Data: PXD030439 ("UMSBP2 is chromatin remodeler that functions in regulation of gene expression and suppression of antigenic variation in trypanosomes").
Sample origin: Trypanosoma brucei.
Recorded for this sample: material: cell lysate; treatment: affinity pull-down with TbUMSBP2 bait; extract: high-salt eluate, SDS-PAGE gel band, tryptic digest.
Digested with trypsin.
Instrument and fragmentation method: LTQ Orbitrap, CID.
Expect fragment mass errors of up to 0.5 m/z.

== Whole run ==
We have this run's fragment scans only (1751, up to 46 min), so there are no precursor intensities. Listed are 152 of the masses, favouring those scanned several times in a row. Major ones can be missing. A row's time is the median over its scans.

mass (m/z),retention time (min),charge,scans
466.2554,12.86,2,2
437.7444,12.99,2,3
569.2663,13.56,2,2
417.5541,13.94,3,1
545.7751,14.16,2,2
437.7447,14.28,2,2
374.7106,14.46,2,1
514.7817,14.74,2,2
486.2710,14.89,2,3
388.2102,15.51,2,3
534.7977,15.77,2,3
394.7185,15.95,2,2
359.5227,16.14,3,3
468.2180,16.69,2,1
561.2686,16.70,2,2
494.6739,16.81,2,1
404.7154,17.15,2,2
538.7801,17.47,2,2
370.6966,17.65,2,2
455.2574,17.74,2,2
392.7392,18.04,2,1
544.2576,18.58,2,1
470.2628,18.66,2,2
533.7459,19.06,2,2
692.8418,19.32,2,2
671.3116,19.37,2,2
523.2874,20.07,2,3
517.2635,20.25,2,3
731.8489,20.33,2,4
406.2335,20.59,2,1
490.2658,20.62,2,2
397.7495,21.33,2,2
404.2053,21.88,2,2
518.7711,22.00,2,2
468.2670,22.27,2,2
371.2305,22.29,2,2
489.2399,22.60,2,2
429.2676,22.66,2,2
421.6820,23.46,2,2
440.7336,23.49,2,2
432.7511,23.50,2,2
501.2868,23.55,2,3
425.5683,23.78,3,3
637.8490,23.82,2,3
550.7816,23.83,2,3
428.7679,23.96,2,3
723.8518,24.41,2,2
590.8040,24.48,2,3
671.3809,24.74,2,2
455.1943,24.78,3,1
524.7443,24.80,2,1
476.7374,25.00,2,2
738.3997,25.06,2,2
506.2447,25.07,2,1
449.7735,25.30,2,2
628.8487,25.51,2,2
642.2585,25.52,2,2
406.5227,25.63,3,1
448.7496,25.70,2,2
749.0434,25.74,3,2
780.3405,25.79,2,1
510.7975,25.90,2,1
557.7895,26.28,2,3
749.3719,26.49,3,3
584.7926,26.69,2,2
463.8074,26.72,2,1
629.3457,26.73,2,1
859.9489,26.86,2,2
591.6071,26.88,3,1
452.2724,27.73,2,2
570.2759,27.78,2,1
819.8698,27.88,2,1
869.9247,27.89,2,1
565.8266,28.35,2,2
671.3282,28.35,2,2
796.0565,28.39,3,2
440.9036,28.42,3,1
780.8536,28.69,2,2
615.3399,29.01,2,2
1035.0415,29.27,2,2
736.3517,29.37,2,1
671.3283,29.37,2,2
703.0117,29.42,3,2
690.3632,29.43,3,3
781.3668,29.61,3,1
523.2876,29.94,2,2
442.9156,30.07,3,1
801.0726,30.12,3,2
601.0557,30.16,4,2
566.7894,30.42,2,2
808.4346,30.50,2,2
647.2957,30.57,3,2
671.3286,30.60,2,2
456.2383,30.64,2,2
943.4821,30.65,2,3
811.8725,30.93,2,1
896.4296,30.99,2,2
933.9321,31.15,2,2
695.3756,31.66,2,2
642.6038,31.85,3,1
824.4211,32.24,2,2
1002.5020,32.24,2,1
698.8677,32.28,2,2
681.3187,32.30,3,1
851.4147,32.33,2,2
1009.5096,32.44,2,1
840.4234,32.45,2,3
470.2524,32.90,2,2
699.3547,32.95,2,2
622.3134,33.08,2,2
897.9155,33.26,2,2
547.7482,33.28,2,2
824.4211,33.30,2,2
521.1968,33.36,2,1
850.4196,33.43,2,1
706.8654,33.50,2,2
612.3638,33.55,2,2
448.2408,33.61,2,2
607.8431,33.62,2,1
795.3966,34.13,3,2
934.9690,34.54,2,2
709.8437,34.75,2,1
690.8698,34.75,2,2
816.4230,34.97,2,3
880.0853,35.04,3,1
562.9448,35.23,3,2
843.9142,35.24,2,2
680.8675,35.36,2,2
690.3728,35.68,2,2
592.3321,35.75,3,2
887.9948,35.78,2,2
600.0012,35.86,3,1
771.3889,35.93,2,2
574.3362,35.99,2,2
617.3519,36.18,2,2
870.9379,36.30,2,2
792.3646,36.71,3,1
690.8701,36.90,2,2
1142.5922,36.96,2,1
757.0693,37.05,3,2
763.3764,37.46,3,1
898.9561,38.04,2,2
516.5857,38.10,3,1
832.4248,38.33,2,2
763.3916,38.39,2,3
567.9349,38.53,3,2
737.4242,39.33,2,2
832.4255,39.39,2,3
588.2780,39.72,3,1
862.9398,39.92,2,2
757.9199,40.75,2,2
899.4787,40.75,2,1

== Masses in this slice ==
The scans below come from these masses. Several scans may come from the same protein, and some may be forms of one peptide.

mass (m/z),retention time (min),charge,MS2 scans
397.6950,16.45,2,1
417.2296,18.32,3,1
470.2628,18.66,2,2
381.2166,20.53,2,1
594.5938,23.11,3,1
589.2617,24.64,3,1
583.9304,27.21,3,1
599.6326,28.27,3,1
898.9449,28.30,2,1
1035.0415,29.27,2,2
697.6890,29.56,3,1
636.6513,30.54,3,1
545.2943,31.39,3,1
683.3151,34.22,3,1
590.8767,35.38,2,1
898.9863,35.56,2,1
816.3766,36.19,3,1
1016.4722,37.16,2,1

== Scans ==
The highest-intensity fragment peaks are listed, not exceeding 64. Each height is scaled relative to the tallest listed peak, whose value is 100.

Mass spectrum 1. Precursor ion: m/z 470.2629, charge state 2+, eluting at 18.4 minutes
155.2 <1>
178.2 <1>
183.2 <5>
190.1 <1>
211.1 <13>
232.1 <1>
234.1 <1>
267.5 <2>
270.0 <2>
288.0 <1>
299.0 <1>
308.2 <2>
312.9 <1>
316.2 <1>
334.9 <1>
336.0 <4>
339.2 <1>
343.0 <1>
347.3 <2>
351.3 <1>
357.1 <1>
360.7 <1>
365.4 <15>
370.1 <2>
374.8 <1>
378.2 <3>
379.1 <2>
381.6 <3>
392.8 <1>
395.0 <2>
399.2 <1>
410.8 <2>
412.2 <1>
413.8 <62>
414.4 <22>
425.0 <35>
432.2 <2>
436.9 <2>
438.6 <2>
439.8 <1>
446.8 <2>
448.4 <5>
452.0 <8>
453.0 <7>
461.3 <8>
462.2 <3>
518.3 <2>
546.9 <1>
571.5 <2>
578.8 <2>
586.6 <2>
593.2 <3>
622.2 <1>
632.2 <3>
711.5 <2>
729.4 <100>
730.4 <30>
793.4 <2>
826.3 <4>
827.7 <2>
Identified fragments: a(2) 183.2, b(2) 211.1, y(3) 347.3, y(7)^2 365.4, y(8)^2 413.8, p-H2O^2 461.3, b(6) 593.2, y(6) 632.2, y(7) 729.4, y(7) M+1 730.4, y(8) 826.3
Rank 1: IPPVADAEK
Est. probability: 99%
From: Cytosolic nonspecific dipeptidase, putative (Tb10.389.1480, Q389B7)

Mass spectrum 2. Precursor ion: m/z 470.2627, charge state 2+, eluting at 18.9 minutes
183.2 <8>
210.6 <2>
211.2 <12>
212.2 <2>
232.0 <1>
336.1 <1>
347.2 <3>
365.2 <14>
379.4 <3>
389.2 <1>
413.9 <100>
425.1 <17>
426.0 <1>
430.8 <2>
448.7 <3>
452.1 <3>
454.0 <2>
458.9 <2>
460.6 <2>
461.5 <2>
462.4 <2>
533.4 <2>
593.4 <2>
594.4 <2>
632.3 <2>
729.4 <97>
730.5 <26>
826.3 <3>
Same precursor as scan 1. Shared peaks include that scan's b(2), b(6), y(3), y(7), y(7)^2, y(8) and y(8)^2.
Identified fragments: a(2) 183.2, b(2) 211.2, y(3) 347.2, y(7)^2 365.2, a(4) 379.4, y(8)^2 413.9, b(6) 593.4, y(7) 729.4, y(7) M+1 730.5, y(8) 826.3
Rank 1: IPPVADAEK
Est. probability: 99%
From: Cytosolic nonspecific dipeptidase, putative (Tb10.389.1480, Q389B7)

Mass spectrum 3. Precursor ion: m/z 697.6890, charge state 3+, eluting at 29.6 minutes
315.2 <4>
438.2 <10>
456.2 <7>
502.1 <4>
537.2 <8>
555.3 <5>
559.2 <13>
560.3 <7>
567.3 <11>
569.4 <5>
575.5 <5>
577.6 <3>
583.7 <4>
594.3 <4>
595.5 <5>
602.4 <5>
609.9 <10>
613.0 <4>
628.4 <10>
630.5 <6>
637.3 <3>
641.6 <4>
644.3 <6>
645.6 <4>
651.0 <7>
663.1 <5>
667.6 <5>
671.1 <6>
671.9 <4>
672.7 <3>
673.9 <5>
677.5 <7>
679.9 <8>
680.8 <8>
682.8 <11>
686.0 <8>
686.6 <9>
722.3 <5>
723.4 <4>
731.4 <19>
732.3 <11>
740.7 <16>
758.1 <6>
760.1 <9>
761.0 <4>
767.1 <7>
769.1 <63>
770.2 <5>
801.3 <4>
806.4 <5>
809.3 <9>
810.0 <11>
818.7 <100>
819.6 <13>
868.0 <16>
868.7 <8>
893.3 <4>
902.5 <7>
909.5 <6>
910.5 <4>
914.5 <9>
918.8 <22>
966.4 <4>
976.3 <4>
Identified fragments: b(5)-H2O 438.2, b(5) 456.2, b(6) 555.3, y(5) 559.2, y(11)^2 569.4, b(14)^2 680.8, y(13)^2 682.8, y(7) or b(15)^2 731.4, y(14)^2 740.7, y(15)^2 769.1, y(16)^2 818.7, y(17)^2 868.0, y(18)^2 918.8
Rank 1: AALTVVGDNLPDTATAGNVNR with a sodium ion in place of a proton (+21.982 Da) (unlocalised)
Est. probability: 90%
From: Cytosolic nonspecific dipeptidase, putative (Tb10.389.1480, Q389B7)

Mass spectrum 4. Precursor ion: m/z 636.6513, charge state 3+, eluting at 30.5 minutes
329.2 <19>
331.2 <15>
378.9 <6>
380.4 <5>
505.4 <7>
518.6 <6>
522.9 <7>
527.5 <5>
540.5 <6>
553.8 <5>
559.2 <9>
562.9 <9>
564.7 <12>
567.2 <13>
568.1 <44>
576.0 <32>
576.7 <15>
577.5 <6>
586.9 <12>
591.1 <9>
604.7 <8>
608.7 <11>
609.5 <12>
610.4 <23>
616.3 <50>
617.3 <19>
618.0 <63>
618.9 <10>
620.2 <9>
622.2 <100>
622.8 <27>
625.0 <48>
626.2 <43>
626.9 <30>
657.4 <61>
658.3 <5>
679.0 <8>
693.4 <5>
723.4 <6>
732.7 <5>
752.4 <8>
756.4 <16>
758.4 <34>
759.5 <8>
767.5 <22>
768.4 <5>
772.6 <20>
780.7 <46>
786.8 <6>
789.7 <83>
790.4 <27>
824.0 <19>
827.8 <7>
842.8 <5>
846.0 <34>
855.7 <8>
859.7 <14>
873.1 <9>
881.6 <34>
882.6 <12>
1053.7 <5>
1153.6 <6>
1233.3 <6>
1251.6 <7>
Identified fragments: y(2) 331.2, y(9)^2 or b(10)^2 568.1, b(5) 576.0, y(10)-H2O^2 609.5, b(11)-H2O^2 616.3, b(11)^2 625.0, y(12)^2 723.4, b(13)^2 732.7, y(6)-NH3 or b(7)-H2O 756.4, b(14)^2 789.7
Rank 1: DAM[Oxidation]ELPTLM[Oxidation]TNQSLRR
Est. probability: 25%
From: Uncharacterized protein (Tb10.70.7920, Q38CJ7), if the peptide is right

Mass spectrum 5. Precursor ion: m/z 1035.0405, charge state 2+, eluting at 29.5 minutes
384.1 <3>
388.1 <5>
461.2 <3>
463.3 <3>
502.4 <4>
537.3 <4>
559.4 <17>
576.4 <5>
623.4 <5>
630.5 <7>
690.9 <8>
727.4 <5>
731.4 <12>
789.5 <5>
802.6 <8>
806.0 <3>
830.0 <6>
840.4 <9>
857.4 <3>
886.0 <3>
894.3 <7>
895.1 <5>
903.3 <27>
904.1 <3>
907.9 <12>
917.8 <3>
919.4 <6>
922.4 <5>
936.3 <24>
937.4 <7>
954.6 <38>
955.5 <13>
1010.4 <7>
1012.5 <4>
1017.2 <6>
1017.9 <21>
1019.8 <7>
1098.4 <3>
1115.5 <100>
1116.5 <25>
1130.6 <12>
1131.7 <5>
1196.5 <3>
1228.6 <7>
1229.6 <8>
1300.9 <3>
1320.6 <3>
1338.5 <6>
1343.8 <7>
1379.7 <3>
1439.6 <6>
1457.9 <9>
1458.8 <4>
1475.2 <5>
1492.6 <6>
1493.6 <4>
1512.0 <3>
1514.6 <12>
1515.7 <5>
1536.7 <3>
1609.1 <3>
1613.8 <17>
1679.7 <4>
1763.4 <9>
Identified fragments: y(3) 388.1, y(4) 502.4, b(6)-H2O 537.3, y(5) 559.4, y(6) 630.5, b(8) 727.4, y(7) 731.4, y(8) 802.6, y(9) 903.3, y(9) M+1 904.1, y(18)^2 907.9, b(10) 954.6, b(10) M+1 955.5, y(11) 1115.5, y(11) M+1 1116.5, y(12) 1228.6, b(14)-H2O 1320.6, y(14) 1457.9, y(14) M+1 1458.8, y(15) 1514.6, y(15) M+1 1515.7, y(16) 1613.8
Rank 1: AALTVVGDNLPDTATAGNVNR
Est. probability: 99%
From: Cytosolic nonspecific dipeptidase, putative (Tb10.389.1480, Q389B7)

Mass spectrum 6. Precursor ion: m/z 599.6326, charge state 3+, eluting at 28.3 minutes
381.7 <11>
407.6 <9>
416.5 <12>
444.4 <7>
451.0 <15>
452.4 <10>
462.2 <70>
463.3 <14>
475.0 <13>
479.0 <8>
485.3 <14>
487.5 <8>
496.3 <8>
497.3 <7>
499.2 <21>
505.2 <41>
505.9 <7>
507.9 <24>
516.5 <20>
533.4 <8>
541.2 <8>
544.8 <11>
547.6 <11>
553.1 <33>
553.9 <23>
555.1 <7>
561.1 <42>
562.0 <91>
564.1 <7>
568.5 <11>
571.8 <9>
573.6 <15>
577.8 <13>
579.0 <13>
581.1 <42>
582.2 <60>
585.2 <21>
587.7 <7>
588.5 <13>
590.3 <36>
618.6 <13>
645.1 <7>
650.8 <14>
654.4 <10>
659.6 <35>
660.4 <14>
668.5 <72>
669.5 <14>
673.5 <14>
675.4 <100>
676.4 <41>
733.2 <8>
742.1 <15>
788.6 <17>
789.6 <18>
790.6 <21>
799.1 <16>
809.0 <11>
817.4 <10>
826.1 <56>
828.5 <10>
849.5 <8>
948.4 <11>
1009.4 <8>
Identified fragments: b(4) 452.4, y(4) 462.2, y(4) M+1 463.3, y(8)^2 475.0, b(9)-H2O^2 496.3, b(9)^2 505.2, b(10)^2 562.0, y(11)^2 645.1, b(12)^2 668.5, y(12)^2 673.5, y(6) 675.4, y(6) M+1 676.4, y(13)^2 742.1, y(7) 788.6, b(14)^2 790.6, b(15)^2 826.1, b(8) 849.5, y(8) 948.4, b(9) 1009.4
Rank 1: SNIHGPNEC[Carbamidomethyl]LNVPFAK
Est. probability: 99%
From: Cytosolic nonspecific dipeptidase, putative (Tb10.389.1480, Q389B7)

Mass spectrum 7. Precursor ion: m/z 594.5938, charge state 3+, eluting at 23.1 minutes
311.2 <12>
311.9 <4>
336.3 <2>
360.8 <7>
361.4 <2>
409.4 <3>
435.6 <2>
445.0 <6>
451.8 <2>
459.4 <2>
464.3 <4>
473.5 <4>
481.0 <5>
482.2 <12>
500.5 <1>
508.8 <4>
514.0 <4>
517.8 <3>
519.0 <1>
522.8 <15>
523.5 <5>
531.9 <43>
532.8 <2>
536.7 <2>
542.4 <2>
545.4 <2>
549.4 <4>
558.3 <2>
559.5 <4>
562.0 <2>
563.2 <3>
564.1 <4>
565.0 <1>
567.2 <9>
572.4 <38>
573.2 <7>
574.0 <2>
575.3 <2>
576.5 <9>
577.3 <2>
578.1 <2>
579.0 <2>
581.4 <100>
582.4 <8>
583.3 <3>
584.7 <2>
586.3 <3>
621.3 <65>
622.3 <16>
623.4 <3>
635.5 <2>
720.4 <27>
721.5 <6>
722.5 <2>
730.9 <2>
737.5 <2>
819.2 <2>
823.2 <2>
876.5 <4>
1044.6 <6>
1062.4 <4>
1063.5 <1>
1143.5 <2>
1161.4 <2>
Identified fragments: y(5)^2 311.2, y(6)^2 360.8, b(10)^2 482.2, b(11)-H2O^2 522.8, b(11)^2 531.9, b(12)-H2O^2 572.4, b(12)^2 581.4, y(5) 621.3, y(5) M+1 622.3, y(6) 720.4, y(6) M+1 721.5, y(8) 876.5, b(11) 1062.4, b(11) M+1 1063.5, b(12)-H2O 1143.5, b(12) 1161.4
Rank 1: EGM[Oxidation]HSGM[Oxidation]SGGVVPDSFR
Est. probability: 98%
From: Cytosolic nonspecific dipeptidase, putative (Tb10.389.1480, Q389B7)

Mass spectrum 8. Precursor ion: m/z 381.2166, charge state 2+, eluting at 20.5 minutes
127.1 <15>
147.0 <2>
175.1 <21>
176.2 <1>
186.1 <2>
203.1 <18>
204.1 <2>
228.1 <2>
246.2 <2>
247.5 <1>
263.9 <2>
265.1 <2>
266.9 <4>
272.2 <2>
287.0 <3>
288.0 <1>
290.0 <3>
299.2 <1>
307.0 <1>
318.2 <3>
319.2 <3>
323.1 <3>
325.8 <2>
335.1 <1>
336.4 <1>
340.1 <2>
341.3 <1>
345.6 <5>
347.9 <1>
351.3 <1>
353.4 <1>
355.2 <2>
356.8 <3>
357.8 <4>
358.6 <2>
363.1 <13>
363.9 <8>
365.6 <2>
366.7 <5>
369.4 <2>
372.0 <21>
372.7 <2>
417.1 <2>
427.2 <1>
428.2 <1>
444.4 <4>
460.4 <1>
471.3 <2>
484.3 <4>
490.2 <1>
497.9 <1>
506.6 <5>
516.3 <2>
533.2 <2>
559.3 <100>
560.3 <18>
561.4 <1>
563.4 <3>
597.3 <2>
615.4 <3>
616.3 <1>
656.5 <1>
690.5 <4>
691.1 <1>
Identified fragments: a(2) 175.1, b(2) 203.1, b(3) 318.2, y(4) 444.4, y(5) 559.3, y(5) M+1 560.3, b(6) 615.4, y(6) 690.5
Rank 1: AMDVVVK
Est. probability: 99%
From: Cytosolic nonspecific dipeptidase, putative (Tb10.389.1480, Q389B7)

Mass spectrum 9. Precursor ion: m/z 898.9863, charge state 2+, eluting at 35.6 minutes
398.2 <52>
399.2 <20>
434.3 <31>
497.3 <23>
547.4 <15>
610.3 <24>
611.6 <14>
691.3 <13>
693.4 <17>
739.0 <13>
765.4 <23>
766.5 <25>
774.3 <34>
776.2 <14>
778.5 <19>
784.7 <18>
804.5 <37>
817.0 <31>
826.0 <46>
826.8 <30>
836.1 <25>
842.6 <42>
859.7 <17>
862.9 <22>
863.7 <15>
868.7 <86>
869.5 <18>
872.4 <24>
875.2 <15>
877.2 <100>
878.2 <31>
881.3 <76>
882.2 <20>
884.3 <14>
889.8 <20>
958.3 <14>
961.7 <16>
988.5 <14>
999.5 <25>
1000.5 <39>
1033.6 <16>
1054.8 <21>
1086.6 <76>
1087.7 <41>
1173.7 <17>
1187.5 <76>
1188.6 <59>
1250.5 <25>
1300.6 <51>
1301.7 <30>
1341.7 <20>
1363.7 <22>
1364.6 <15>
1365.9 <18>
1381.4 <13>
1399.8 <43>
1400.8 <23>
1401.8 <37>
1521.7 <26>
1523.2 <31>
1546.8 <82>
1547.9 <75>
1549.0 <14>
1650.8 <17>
Identified fragments: none made
Rank 1: unknown

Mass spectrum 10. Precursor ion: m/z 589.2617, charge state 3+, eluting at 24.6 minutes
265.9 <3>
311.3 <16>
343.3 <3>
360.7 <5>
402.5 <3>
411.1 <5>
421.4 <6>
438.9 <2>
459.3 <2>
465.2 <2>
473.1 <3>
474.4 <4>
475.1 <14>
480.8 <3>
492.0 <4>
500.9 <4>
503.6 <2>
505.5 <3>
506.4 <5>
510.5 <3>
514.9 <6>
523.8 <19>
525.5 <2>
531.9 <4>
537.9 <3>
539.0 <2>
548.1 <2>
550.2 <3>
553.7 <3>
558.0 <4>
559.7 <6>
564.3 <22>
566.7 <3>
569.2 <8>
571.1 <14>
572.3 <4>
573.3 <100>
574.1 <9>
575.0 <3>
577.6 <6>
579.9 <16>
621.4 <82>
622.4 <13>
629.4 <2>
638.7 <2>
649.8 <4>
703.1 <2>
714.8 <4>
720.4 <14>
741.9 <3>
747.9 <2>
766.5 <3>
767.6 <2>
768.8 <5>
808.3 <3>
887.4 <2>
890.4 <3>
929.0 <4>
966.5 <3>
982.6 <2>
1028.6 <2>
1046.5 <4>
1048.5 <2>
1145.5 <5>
Compared with scan 7, the neutral mass is about 16.00 Da lighter. Shared peaks include that scan's y(5), y(5)^2 and y(6). Shifted by that mass, divided by the ion's charge: that scan's b(10)^2 to 474.4, b(11) to 1046.5, b(11)^2 to 523.8, b(12) to 1145.5, b(12)^2 to 573.3.
Identified fragments: y(5)^2 311.3, y(8)^2 438.9, b(10)^2 474.4, b(11)^2 523.8, b(12)-H2O^2 564.3, b(12)^2 573.3, y(5) 621.4, y(5) M+1 622.4, y(6) 720.4, b(9) 890.4, b(11) 1046.5, b(12) 1145.5
Rank 1: EGM[Oxidation]HSGMSGGVVPDSFR
Est. probability: 55%
Other possibilities: EGMHSGM[Oxidation]SGGVVPDSFR [35%]
From: Cytosolic nonspecific dipeptidase, putative (Tb10.389.1480, Q389B7)

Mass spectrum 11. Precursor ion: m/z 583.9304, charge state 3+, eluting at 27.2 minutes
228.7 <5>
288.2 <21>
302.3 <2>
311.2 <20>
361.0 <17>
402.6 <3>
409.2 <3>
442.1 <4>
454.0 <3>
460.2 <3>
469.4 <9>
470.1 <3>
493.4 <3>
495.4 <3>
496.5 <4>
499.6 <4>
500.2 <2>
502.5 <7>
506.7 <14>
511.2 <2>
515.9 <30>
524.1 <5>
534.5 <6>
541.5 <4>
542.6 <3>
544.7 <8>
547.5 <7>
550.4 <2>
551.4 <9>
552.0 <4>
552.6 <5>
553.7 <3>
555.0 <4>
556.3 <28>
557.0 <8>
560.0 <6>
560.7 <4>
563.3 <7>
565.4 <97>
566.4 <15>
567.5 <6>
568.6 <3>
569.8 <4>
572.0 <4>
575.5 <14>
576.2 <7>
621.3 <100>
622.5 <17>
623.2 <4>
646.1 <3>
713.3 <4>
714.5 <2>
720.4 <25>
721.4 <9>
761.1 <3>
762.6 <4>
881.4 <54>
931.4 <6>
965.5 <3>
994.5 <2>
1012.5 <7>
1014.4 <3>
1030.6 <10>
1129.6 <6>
Against scan 7, this peptide measures about 31.99 Da lighter. The peaks in common include scan 7's y(5), y(5)^2, y(6) and y(6)^2. Shifted by that mass, divided by the ion's charge: scan 7's b(11) to 1030.6, b(11)^2 to 515.9, b(12) to 1129.6, b(12)^2 to 565.4.
Identified fragments: y(5)^2 311.2, y(6)^2 361.0, b(11)-H2O^2 506.7, b(11)^2 515.9, b(12)-H2O^2 556.3, b(12)^2 565.4, y(5) 621.3, y(5) M+1 622.5, y(6) 720.4, y(6) M+1 721.4, b(10) 931.4, b(11)-H2O 1012.5, b(11) 1030.6, b(12) 1129.6
Rank 1: EGMHSGMSGGVVPDSFR
Est. probability: 99%
From: Cytosolic nonspecific dipeptidase, putative (Tb10.389.1480, Q389B7)

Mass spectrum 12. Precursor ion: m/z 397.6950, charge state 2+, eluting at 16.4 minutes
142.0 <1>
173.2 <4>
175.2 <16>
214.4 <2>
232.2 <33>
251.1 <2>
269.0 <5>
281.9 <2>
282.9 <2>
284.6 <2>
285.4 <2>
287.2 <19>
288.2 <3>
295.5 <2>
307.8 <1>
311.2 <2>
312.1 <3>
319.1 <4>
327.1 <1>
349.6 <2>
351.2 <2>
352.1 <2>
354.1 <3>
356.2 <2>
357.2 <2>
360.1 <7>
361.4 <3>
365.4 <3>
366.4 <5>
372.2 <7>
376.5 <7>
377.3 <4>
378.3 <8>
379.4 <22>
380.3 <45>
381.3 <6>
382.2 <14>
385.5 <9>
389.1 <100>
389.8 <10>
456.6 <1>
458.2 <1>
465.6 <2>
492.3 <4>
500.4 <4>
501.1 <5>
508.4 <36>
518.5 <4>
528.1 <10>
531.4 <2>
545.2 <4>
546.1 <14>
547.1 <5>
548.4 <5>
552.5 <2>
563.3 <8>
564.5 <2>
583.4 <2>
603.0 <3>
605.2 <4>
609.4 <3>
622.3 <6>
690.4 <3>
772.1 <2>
Identified fragments: b(2) 173.2, y(1) 175.2, y(2) 232.2, b(3) 287.2, y(3)-H2O 377.3, y(3)-NH3 378.3, b(4)-H2O 382.2, p-H2O^2 389.1, y(4) 508.4, b(5) 563.3, b(5) M+1 564.5
Rank 1: DGNLYGR
Est. probability: 85%
From: Cytosolic nonspecific dipeptidase, putative (Tb10.389.1480, Q389B7)

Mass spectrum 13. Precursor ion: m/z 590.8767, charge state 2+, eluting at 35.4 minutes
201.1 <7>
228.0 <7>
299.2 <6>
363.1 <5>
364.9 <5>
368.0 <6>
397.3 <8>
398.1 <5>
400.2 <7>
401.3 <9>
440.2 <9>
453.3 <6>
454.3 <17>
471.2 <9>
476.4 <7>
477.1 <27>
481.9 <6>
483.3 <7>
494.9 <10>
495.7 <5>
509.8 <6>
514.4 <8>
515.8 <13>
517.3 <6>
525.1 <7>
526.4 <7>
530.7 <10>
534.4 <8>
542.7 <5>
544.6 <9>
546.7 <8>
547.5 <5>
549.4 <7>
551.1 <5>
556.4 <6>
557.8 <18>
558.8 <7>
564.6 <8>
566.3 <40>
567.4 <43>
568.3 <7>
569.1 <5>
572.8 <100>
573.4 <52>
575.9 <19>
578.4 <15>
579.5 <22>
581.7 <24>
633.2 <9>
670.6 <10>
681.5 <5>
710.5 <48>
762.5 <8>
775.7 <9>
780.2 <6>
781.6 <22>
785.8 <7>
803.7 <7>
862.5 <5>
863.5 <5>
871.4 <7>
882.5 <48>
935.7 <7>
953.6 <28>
Identified fragments: b(2) 228.0, b(3) 299.2, b(4) 400.2, y(3) 401.3, b(5)-H2O 453.3, b(5)-NH3 454.3, b(5) 471.2, y(4)-NH3 483.3, b(6)-H2O 566.3, b(6)-NH3 567.4, b(6)-NH3 M+1 568.3, p-H2O^2 581.7, b(7) 681.5, y(6) 710.5, b(8)-H2O 762.5, y(7) 781.6, y(8) 882.5, y(9)-H2O 935.7, y(9) 953.6
Rank 1: INATAIPVLLR
Est. probability: 99%
From: Proteasome regulatory non-ATP-ase subunit 5 (Tb10.70.6360, Q38C86)

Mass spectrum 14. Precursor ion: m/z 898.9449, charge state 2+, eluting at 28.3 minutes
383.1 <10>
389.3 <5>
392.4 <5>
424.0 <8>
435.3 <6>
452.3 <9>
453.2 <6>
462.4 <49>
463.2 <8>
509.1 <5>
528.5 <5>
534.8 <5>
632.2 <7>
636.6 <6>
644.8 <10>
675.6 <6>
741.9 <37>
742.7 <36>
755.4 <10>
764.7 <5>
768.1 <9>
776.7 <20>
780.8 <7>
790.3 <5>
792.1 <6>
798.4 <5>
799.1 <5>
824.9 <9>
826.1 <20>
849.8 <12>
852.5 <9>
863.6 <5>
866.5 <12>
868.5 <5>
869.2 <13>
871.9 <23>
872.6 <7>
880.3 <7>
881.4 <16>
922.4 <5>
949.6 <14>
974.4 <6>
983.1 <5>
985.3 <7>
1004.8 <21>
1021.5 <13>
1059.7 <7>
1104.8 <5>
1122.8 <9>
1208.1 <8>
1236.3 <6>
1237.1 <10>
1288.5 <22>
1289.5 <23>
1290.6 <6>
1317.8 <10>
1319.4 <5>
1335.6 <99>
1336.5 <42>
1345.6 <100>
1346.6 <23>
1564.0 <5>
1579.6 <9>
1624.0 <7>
The same neutral mass as scan 6, at another charge and at about the same time. Shared peaks include scan 6's b(4), b(15)^2, y(4), y(11)^2 and y(13)^2.
Identified fragments: b(4)-NH3 435.3, b(4) 452.3, y(4) 462.4, y(4) M+1 463.2, b(5) 509.1, y(11)^2 644.8, y(13)^2 741.9, y(14)^2 798.4, b(15)^2 826.1, b(11) 1236.3, y(11) 1288.5, b(12) 1335.6, b(12) M+1 1336.5, y(12) 1345.6, y(12) M+1 1346.6, b(14) 1579.6
Rank 1: SNIHGPNEC[Carbamidomethyl]LNVPFAK
Est. probability: 99%
From: Cytosolic nonspecific dipeptidase, putative (Tb10.389.1480, Q389B7)

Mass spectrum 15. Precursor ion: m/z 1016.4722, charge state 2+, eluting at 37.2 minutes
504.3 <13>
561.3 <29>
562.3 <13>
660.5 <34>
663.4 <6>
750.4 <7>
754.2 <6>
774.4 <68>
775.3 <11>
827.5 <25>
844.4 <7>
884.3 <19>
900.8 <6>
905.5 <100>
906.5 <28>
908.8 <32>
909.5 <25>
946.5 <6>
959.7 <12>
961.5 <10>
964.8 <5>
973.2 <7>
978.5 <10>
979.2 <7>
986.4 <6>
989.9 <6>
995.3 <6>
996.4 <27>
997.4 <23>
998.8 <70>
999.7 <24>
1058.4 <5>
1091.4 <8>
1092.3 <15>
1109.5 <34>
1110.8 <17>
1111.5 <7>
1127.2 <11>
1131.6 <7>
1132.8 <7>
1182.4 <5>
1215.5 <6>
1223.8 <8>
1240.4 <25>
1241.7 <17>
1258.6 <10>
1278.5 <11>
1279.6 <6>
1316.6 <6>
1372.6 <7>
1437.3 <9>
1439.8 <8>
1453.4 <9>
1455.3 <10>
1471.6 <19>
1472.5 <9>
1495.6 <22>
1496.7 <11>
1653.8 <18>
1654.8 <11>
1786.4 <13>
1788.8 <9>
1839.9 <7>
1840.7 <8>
Identified fragments: y(4) 504.3, y(5) 561.3, y(5) M+1 562.3, y(6) 660.5, b(7) 754.2, y(7) 774.4, y(7) M+1 775.3, y(15)^2 827.5, b(8)-NH3 884.3, y(8) 905.5, y(8) M+1 906.5, y(16)^2 908.8, y(17)^2 959.7, b(9)-H2O 996.4, b(10)-H2O 1109.5, y(10) 1131.6, b(11)-NH3 1241.7, b(11) 1258.6, b(12) 1372.6, b(13) 1471.6, b(13) M+1 1472.5, y(13) 1495.6, y(13) M+1 1496.7, y(15) 1653.8, y(15) M+1 1654.8, b(17)-H2O 1839.9, b(17)-H2O M+1 1840.7
Rank 1: NTYGTGC[Carbamidomethyl]FLLMNVGEEAR
Est. probability: 99%
From: Glycerol kinase, glycosomal (GK, Q9NJP9)

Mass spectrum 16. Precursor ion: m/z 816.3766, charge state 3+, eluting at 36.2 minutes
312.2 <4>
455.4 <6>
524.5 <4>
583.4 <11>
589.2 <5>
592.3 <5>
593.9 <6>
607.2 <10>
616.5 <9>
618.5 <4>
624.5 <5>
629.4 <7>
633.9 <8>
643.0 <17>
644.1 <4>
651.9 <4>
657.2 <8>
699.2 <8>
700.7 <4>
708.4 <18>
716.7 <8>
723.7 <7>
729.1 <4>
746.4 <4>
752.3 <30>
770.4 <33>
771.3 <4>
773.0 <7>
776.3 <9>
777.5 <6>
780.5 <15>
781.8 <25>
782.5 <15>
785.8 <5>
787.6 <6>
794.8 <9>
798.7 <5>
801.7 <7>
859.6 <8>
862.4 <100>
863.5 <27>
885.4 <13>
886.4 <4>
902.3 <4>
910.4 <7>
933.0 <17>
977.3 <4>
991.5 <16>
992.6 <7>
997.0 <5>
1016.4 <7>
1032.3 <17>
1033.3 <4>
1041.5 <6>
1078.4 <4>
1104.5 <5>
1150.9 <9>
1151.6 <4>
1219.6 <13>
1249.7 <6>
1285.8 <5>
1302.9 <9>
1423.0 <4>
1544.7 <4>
Identified fragments: b(3) 312.2, y(4) 583.4, b(12)^2 616.5, b(13)-H2O^2 643.0, b(14)^2 708.4, b(15)-H2O^2 773.0, y(13)^2 780.5, b(15)^2 781.8, y(7) 885.4, y(7) M+1 886.4, b(18)^2 933.0, y(8) 1032.3, y(8) M+1 1033.3, b(21)^2 1150.9, b(13) 1302.9
Rank 1: TPIM[Oxidation]GSIGDQQSALFGNMC[Carbamidomethyl]FEK
Est. probability: 90%
From: Glycerol kinase, glycosomal (GK, Q9NJP9)

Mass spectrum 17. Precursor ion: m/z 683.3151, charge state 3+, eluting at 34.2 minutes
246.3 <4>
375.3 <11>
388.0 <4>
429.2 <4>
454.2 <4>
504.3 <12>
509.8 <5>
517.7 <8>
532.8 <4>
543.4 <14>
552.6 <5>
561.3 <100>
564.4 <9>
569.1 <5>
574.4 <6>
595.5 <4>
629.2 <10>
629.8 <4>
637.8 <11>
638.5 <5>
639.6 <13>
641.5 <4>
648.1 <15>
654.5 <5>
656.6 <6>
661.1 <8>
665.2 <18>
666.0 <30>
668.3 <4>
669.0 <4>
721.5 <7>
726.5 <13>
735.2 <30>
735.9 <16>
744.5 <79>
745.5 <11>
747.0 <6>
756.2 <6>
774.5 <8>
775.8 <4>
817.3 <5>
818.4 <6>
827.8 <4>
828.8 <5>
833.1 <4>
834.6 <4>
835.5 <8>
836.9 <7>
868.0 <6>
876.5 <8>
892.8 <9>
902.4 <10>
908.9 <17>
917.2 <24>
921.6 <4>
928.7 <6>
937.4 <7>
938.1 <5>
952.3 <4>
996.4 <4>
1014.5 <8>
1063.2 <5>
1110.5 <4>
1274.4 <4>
Compared with scan 15, the neutral mass is about 15.99 Da heavier. Shared peaks include scan 15's y(4), y(5) and y(7). Shifted by that mass, divided by the ion's charge: scan 15's y(8) to 921.6, y(15)^2 to 835.5, y(16)^2 to 917.2.
Identified fragments: y(2) 246.3, y(3) 375.3, y(4) 504.3, y(9)^2 517.7, y(5)-H2O 543.4, y(5) 561.3, b(10)^2 564.4, y(10)^2 574.4, b(11)-H2O^2 629.2, b(11)^2 637.8, y(11)^2 648.1, b(13)^2 744.5, y(7) 774.5, y(15)^2 835.5, b(16)^2 902.4, y(16)^2 917.2, y(8) 921.6, b(9) 1014.5
Rank 1: NTYGTGC[Carbamidomethyl]FLLM[Oxidation]NVGEEAR
Est. probability: 99%
From: Glycerol kinase, glycosomal (GK, Q9NJP9)

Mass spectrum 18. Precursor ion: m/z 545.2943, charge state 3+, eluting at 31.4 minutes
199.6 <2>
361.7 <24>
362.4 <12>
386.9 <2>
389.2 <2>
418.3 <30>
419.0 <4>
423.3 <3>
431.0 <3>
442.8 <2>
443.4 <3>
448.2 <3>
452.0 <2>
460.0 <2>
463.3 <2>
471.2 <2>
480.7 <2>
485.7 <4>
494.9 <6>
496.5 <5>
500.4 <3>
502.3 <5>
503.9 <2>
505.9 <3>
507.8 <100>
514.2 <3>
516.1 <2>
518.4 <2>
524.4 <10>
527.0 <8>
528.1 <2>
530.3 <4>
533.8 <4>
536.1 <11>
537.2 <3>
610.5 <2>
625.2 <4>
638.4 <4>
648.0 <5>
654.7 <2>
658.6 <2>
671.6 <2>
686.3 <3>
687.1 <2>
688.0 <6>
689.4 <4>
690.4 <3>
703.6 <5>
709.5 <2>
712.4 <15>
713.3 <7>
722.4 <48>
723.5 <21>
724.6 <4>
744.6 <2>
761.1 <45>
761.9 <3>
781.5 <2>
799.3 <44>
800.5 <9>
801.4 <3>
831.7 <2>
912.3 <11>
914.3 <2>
Identified fragments: y(6)^2 361.7, y(7)^2 418.3, y(13)^3 507.8, b(5) 524.4, y(5) 625.2, b(11)^2 638.4, y(11)^2 648.0, b(12)^2 688.0, y(12)^2 712.4, y(6) 722.4, y(6) M+1 723.5, b(13)^2 744.6, y(13)^2 761.1, b(7) 799.3, b(7) M+1 800.5, b(8) 912.3
Rank 1: IPEAIC[Carbamidomethyl]DIPEHVIK
Est. probability: 99%
From: Cytosolic nonspecific dipeptidase, putative (Tb10.389.1480, Q389B7)

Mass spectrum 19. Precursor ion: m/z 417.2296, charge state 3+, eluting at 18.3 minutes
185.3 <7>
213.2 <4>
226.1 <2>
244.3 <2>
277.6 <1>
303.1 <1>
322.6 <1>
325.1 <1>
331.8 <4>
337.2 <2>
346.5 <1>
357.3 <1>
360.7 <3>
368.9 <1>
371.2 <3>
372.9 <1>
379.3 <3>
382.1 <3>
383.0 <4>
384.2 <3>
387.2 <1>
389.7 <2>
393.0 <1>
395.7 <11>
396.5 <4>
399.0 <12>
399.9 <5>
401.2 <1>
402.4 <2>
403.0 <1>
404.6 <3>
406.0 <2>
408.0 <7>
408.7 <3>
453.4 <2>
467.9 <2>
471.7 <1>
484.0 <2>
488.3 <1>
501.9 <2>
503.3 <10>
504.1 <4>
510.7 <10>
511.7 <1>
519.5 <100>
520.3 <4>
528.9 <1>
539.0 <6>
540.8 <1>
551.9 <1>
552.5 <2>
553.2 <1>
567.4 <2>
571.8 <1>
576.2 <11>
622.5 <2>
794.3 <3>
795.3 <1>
Identified fragments: b(2) 213.2, y(9)-NH3^2 or y(9)-H2O^2 510.7, y(9)^2 519.5, y(10)^2 576.2
Rank 1: VIAEHFHATPK
Est. probability: 98%
From: Cytosolic nonspecific dipeptidase, putative (Tb10.389.1480, Q389B7)

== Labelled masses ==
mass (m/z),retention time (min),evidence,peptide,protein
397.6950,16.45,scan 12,DGNLYGR,"Cytosolic nonspecific dipeptidase, putative (Q389B7)"
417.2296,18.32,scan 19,VIAEHFHATPK,"Cytosolic nonspecific dipeptidase, putative (Q389B7)"
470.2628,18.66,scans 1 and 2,IPPVADAEK,"Cytosolic nonspecific dipeptidase, putative (Q389B7)"
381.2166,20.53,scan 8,AMDVVVK,"Cytosolic nonspecific dipeptidase, putative (Q389B7)"
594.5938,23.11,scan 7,EGM[Oxidation]HSGM[Oxidation]SGGVVPDSFR,"Cytosolic nonspecific dipeptidase, putative (Q389B7)"
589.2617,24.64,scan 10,EGM[Oxidation]HSGMSGGVVPDSFR (site uncertain),"Cytosolic nonspecific dipeptidase, putative (Q389B7)"
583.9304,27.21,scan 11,EGMHSGMSGGVVPDSFR,"Cytosolic nonspecific dipeptidase, putative (Q389B7)"
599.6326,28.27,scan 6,SNIHGPNEC[Carbamidomethyl]LNVPFAK,"Cytosolic nonspecific dipeptidase, putative (Q389B7)"
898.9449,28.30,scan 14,SNIHGPNEC[Carbamidomethyl]LNVPFAK,"Cytosolic nonspecific dipeptidase, putative (Q389B7)"
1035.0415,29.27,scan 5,AALTVVGDNLPDTATAGNVNR,"Cytosolic nonspecific dipeptidase, putative (Q389B7)"
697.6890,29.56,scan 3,AALTVVGDNLPDTATAGNVNR with a sodium ion in place of a proton (+21.982 Da) (unlocalised),"Cytosolic nonspecific dipeptidase, putative (Q389B7)"
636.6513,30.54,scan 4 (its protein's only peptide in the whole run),DAM[Oxidation]ELPTLM[Oxidation]TNQSLRR (only a guess),"Uncharacterized protein (Q38CJ7), if the peptide is right (rests on one peptide)"
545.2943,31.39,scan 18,IPEAIC[Carbamidomethyl]DIPEHVIK,"Cytosolic nonspecific dipeptidase, putative (Q389B7)"
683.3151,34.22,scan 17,NTYGTGC[Carbamidomethyl]FLLM[Oxidation]NVGEEAR,GK
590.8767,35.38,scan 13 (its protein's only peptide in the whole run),INATAIPVLLR,Proteasome regulatory non-ATP-ase subunit 5 (Q38C86) (rests on one peptide)
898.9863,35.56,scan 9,unknown,-
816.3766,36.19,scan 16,TPIM[Oxidation]GSIGDQQSALFGNMC[Carbamidomethyl]FEK,GK
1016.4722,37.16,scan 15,NTYGTGC[Carbamidomethyl]FLLMNVGEEAR,GK

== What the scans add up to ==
- Scans 1, 2, 3, 5, 6, 7, 8, 10, 11, 12, 14, 18 and 19: 8 peptides of Cytosolic nonspecific dipeptidase, putative (Tb10.389.1480, Q389B7). These scans cover residues 50-56, 122-128, 223-239, 258-271, 309-329, 340-348, 437-452 and 461-471 of its 475 residues.
- Scans 15, 16 and 17: 2 peptides of Glycerol kinase, glycosomal (GK, Q9NJP9). These scans cover residues 246-267 and 272-289 of its 512 residues.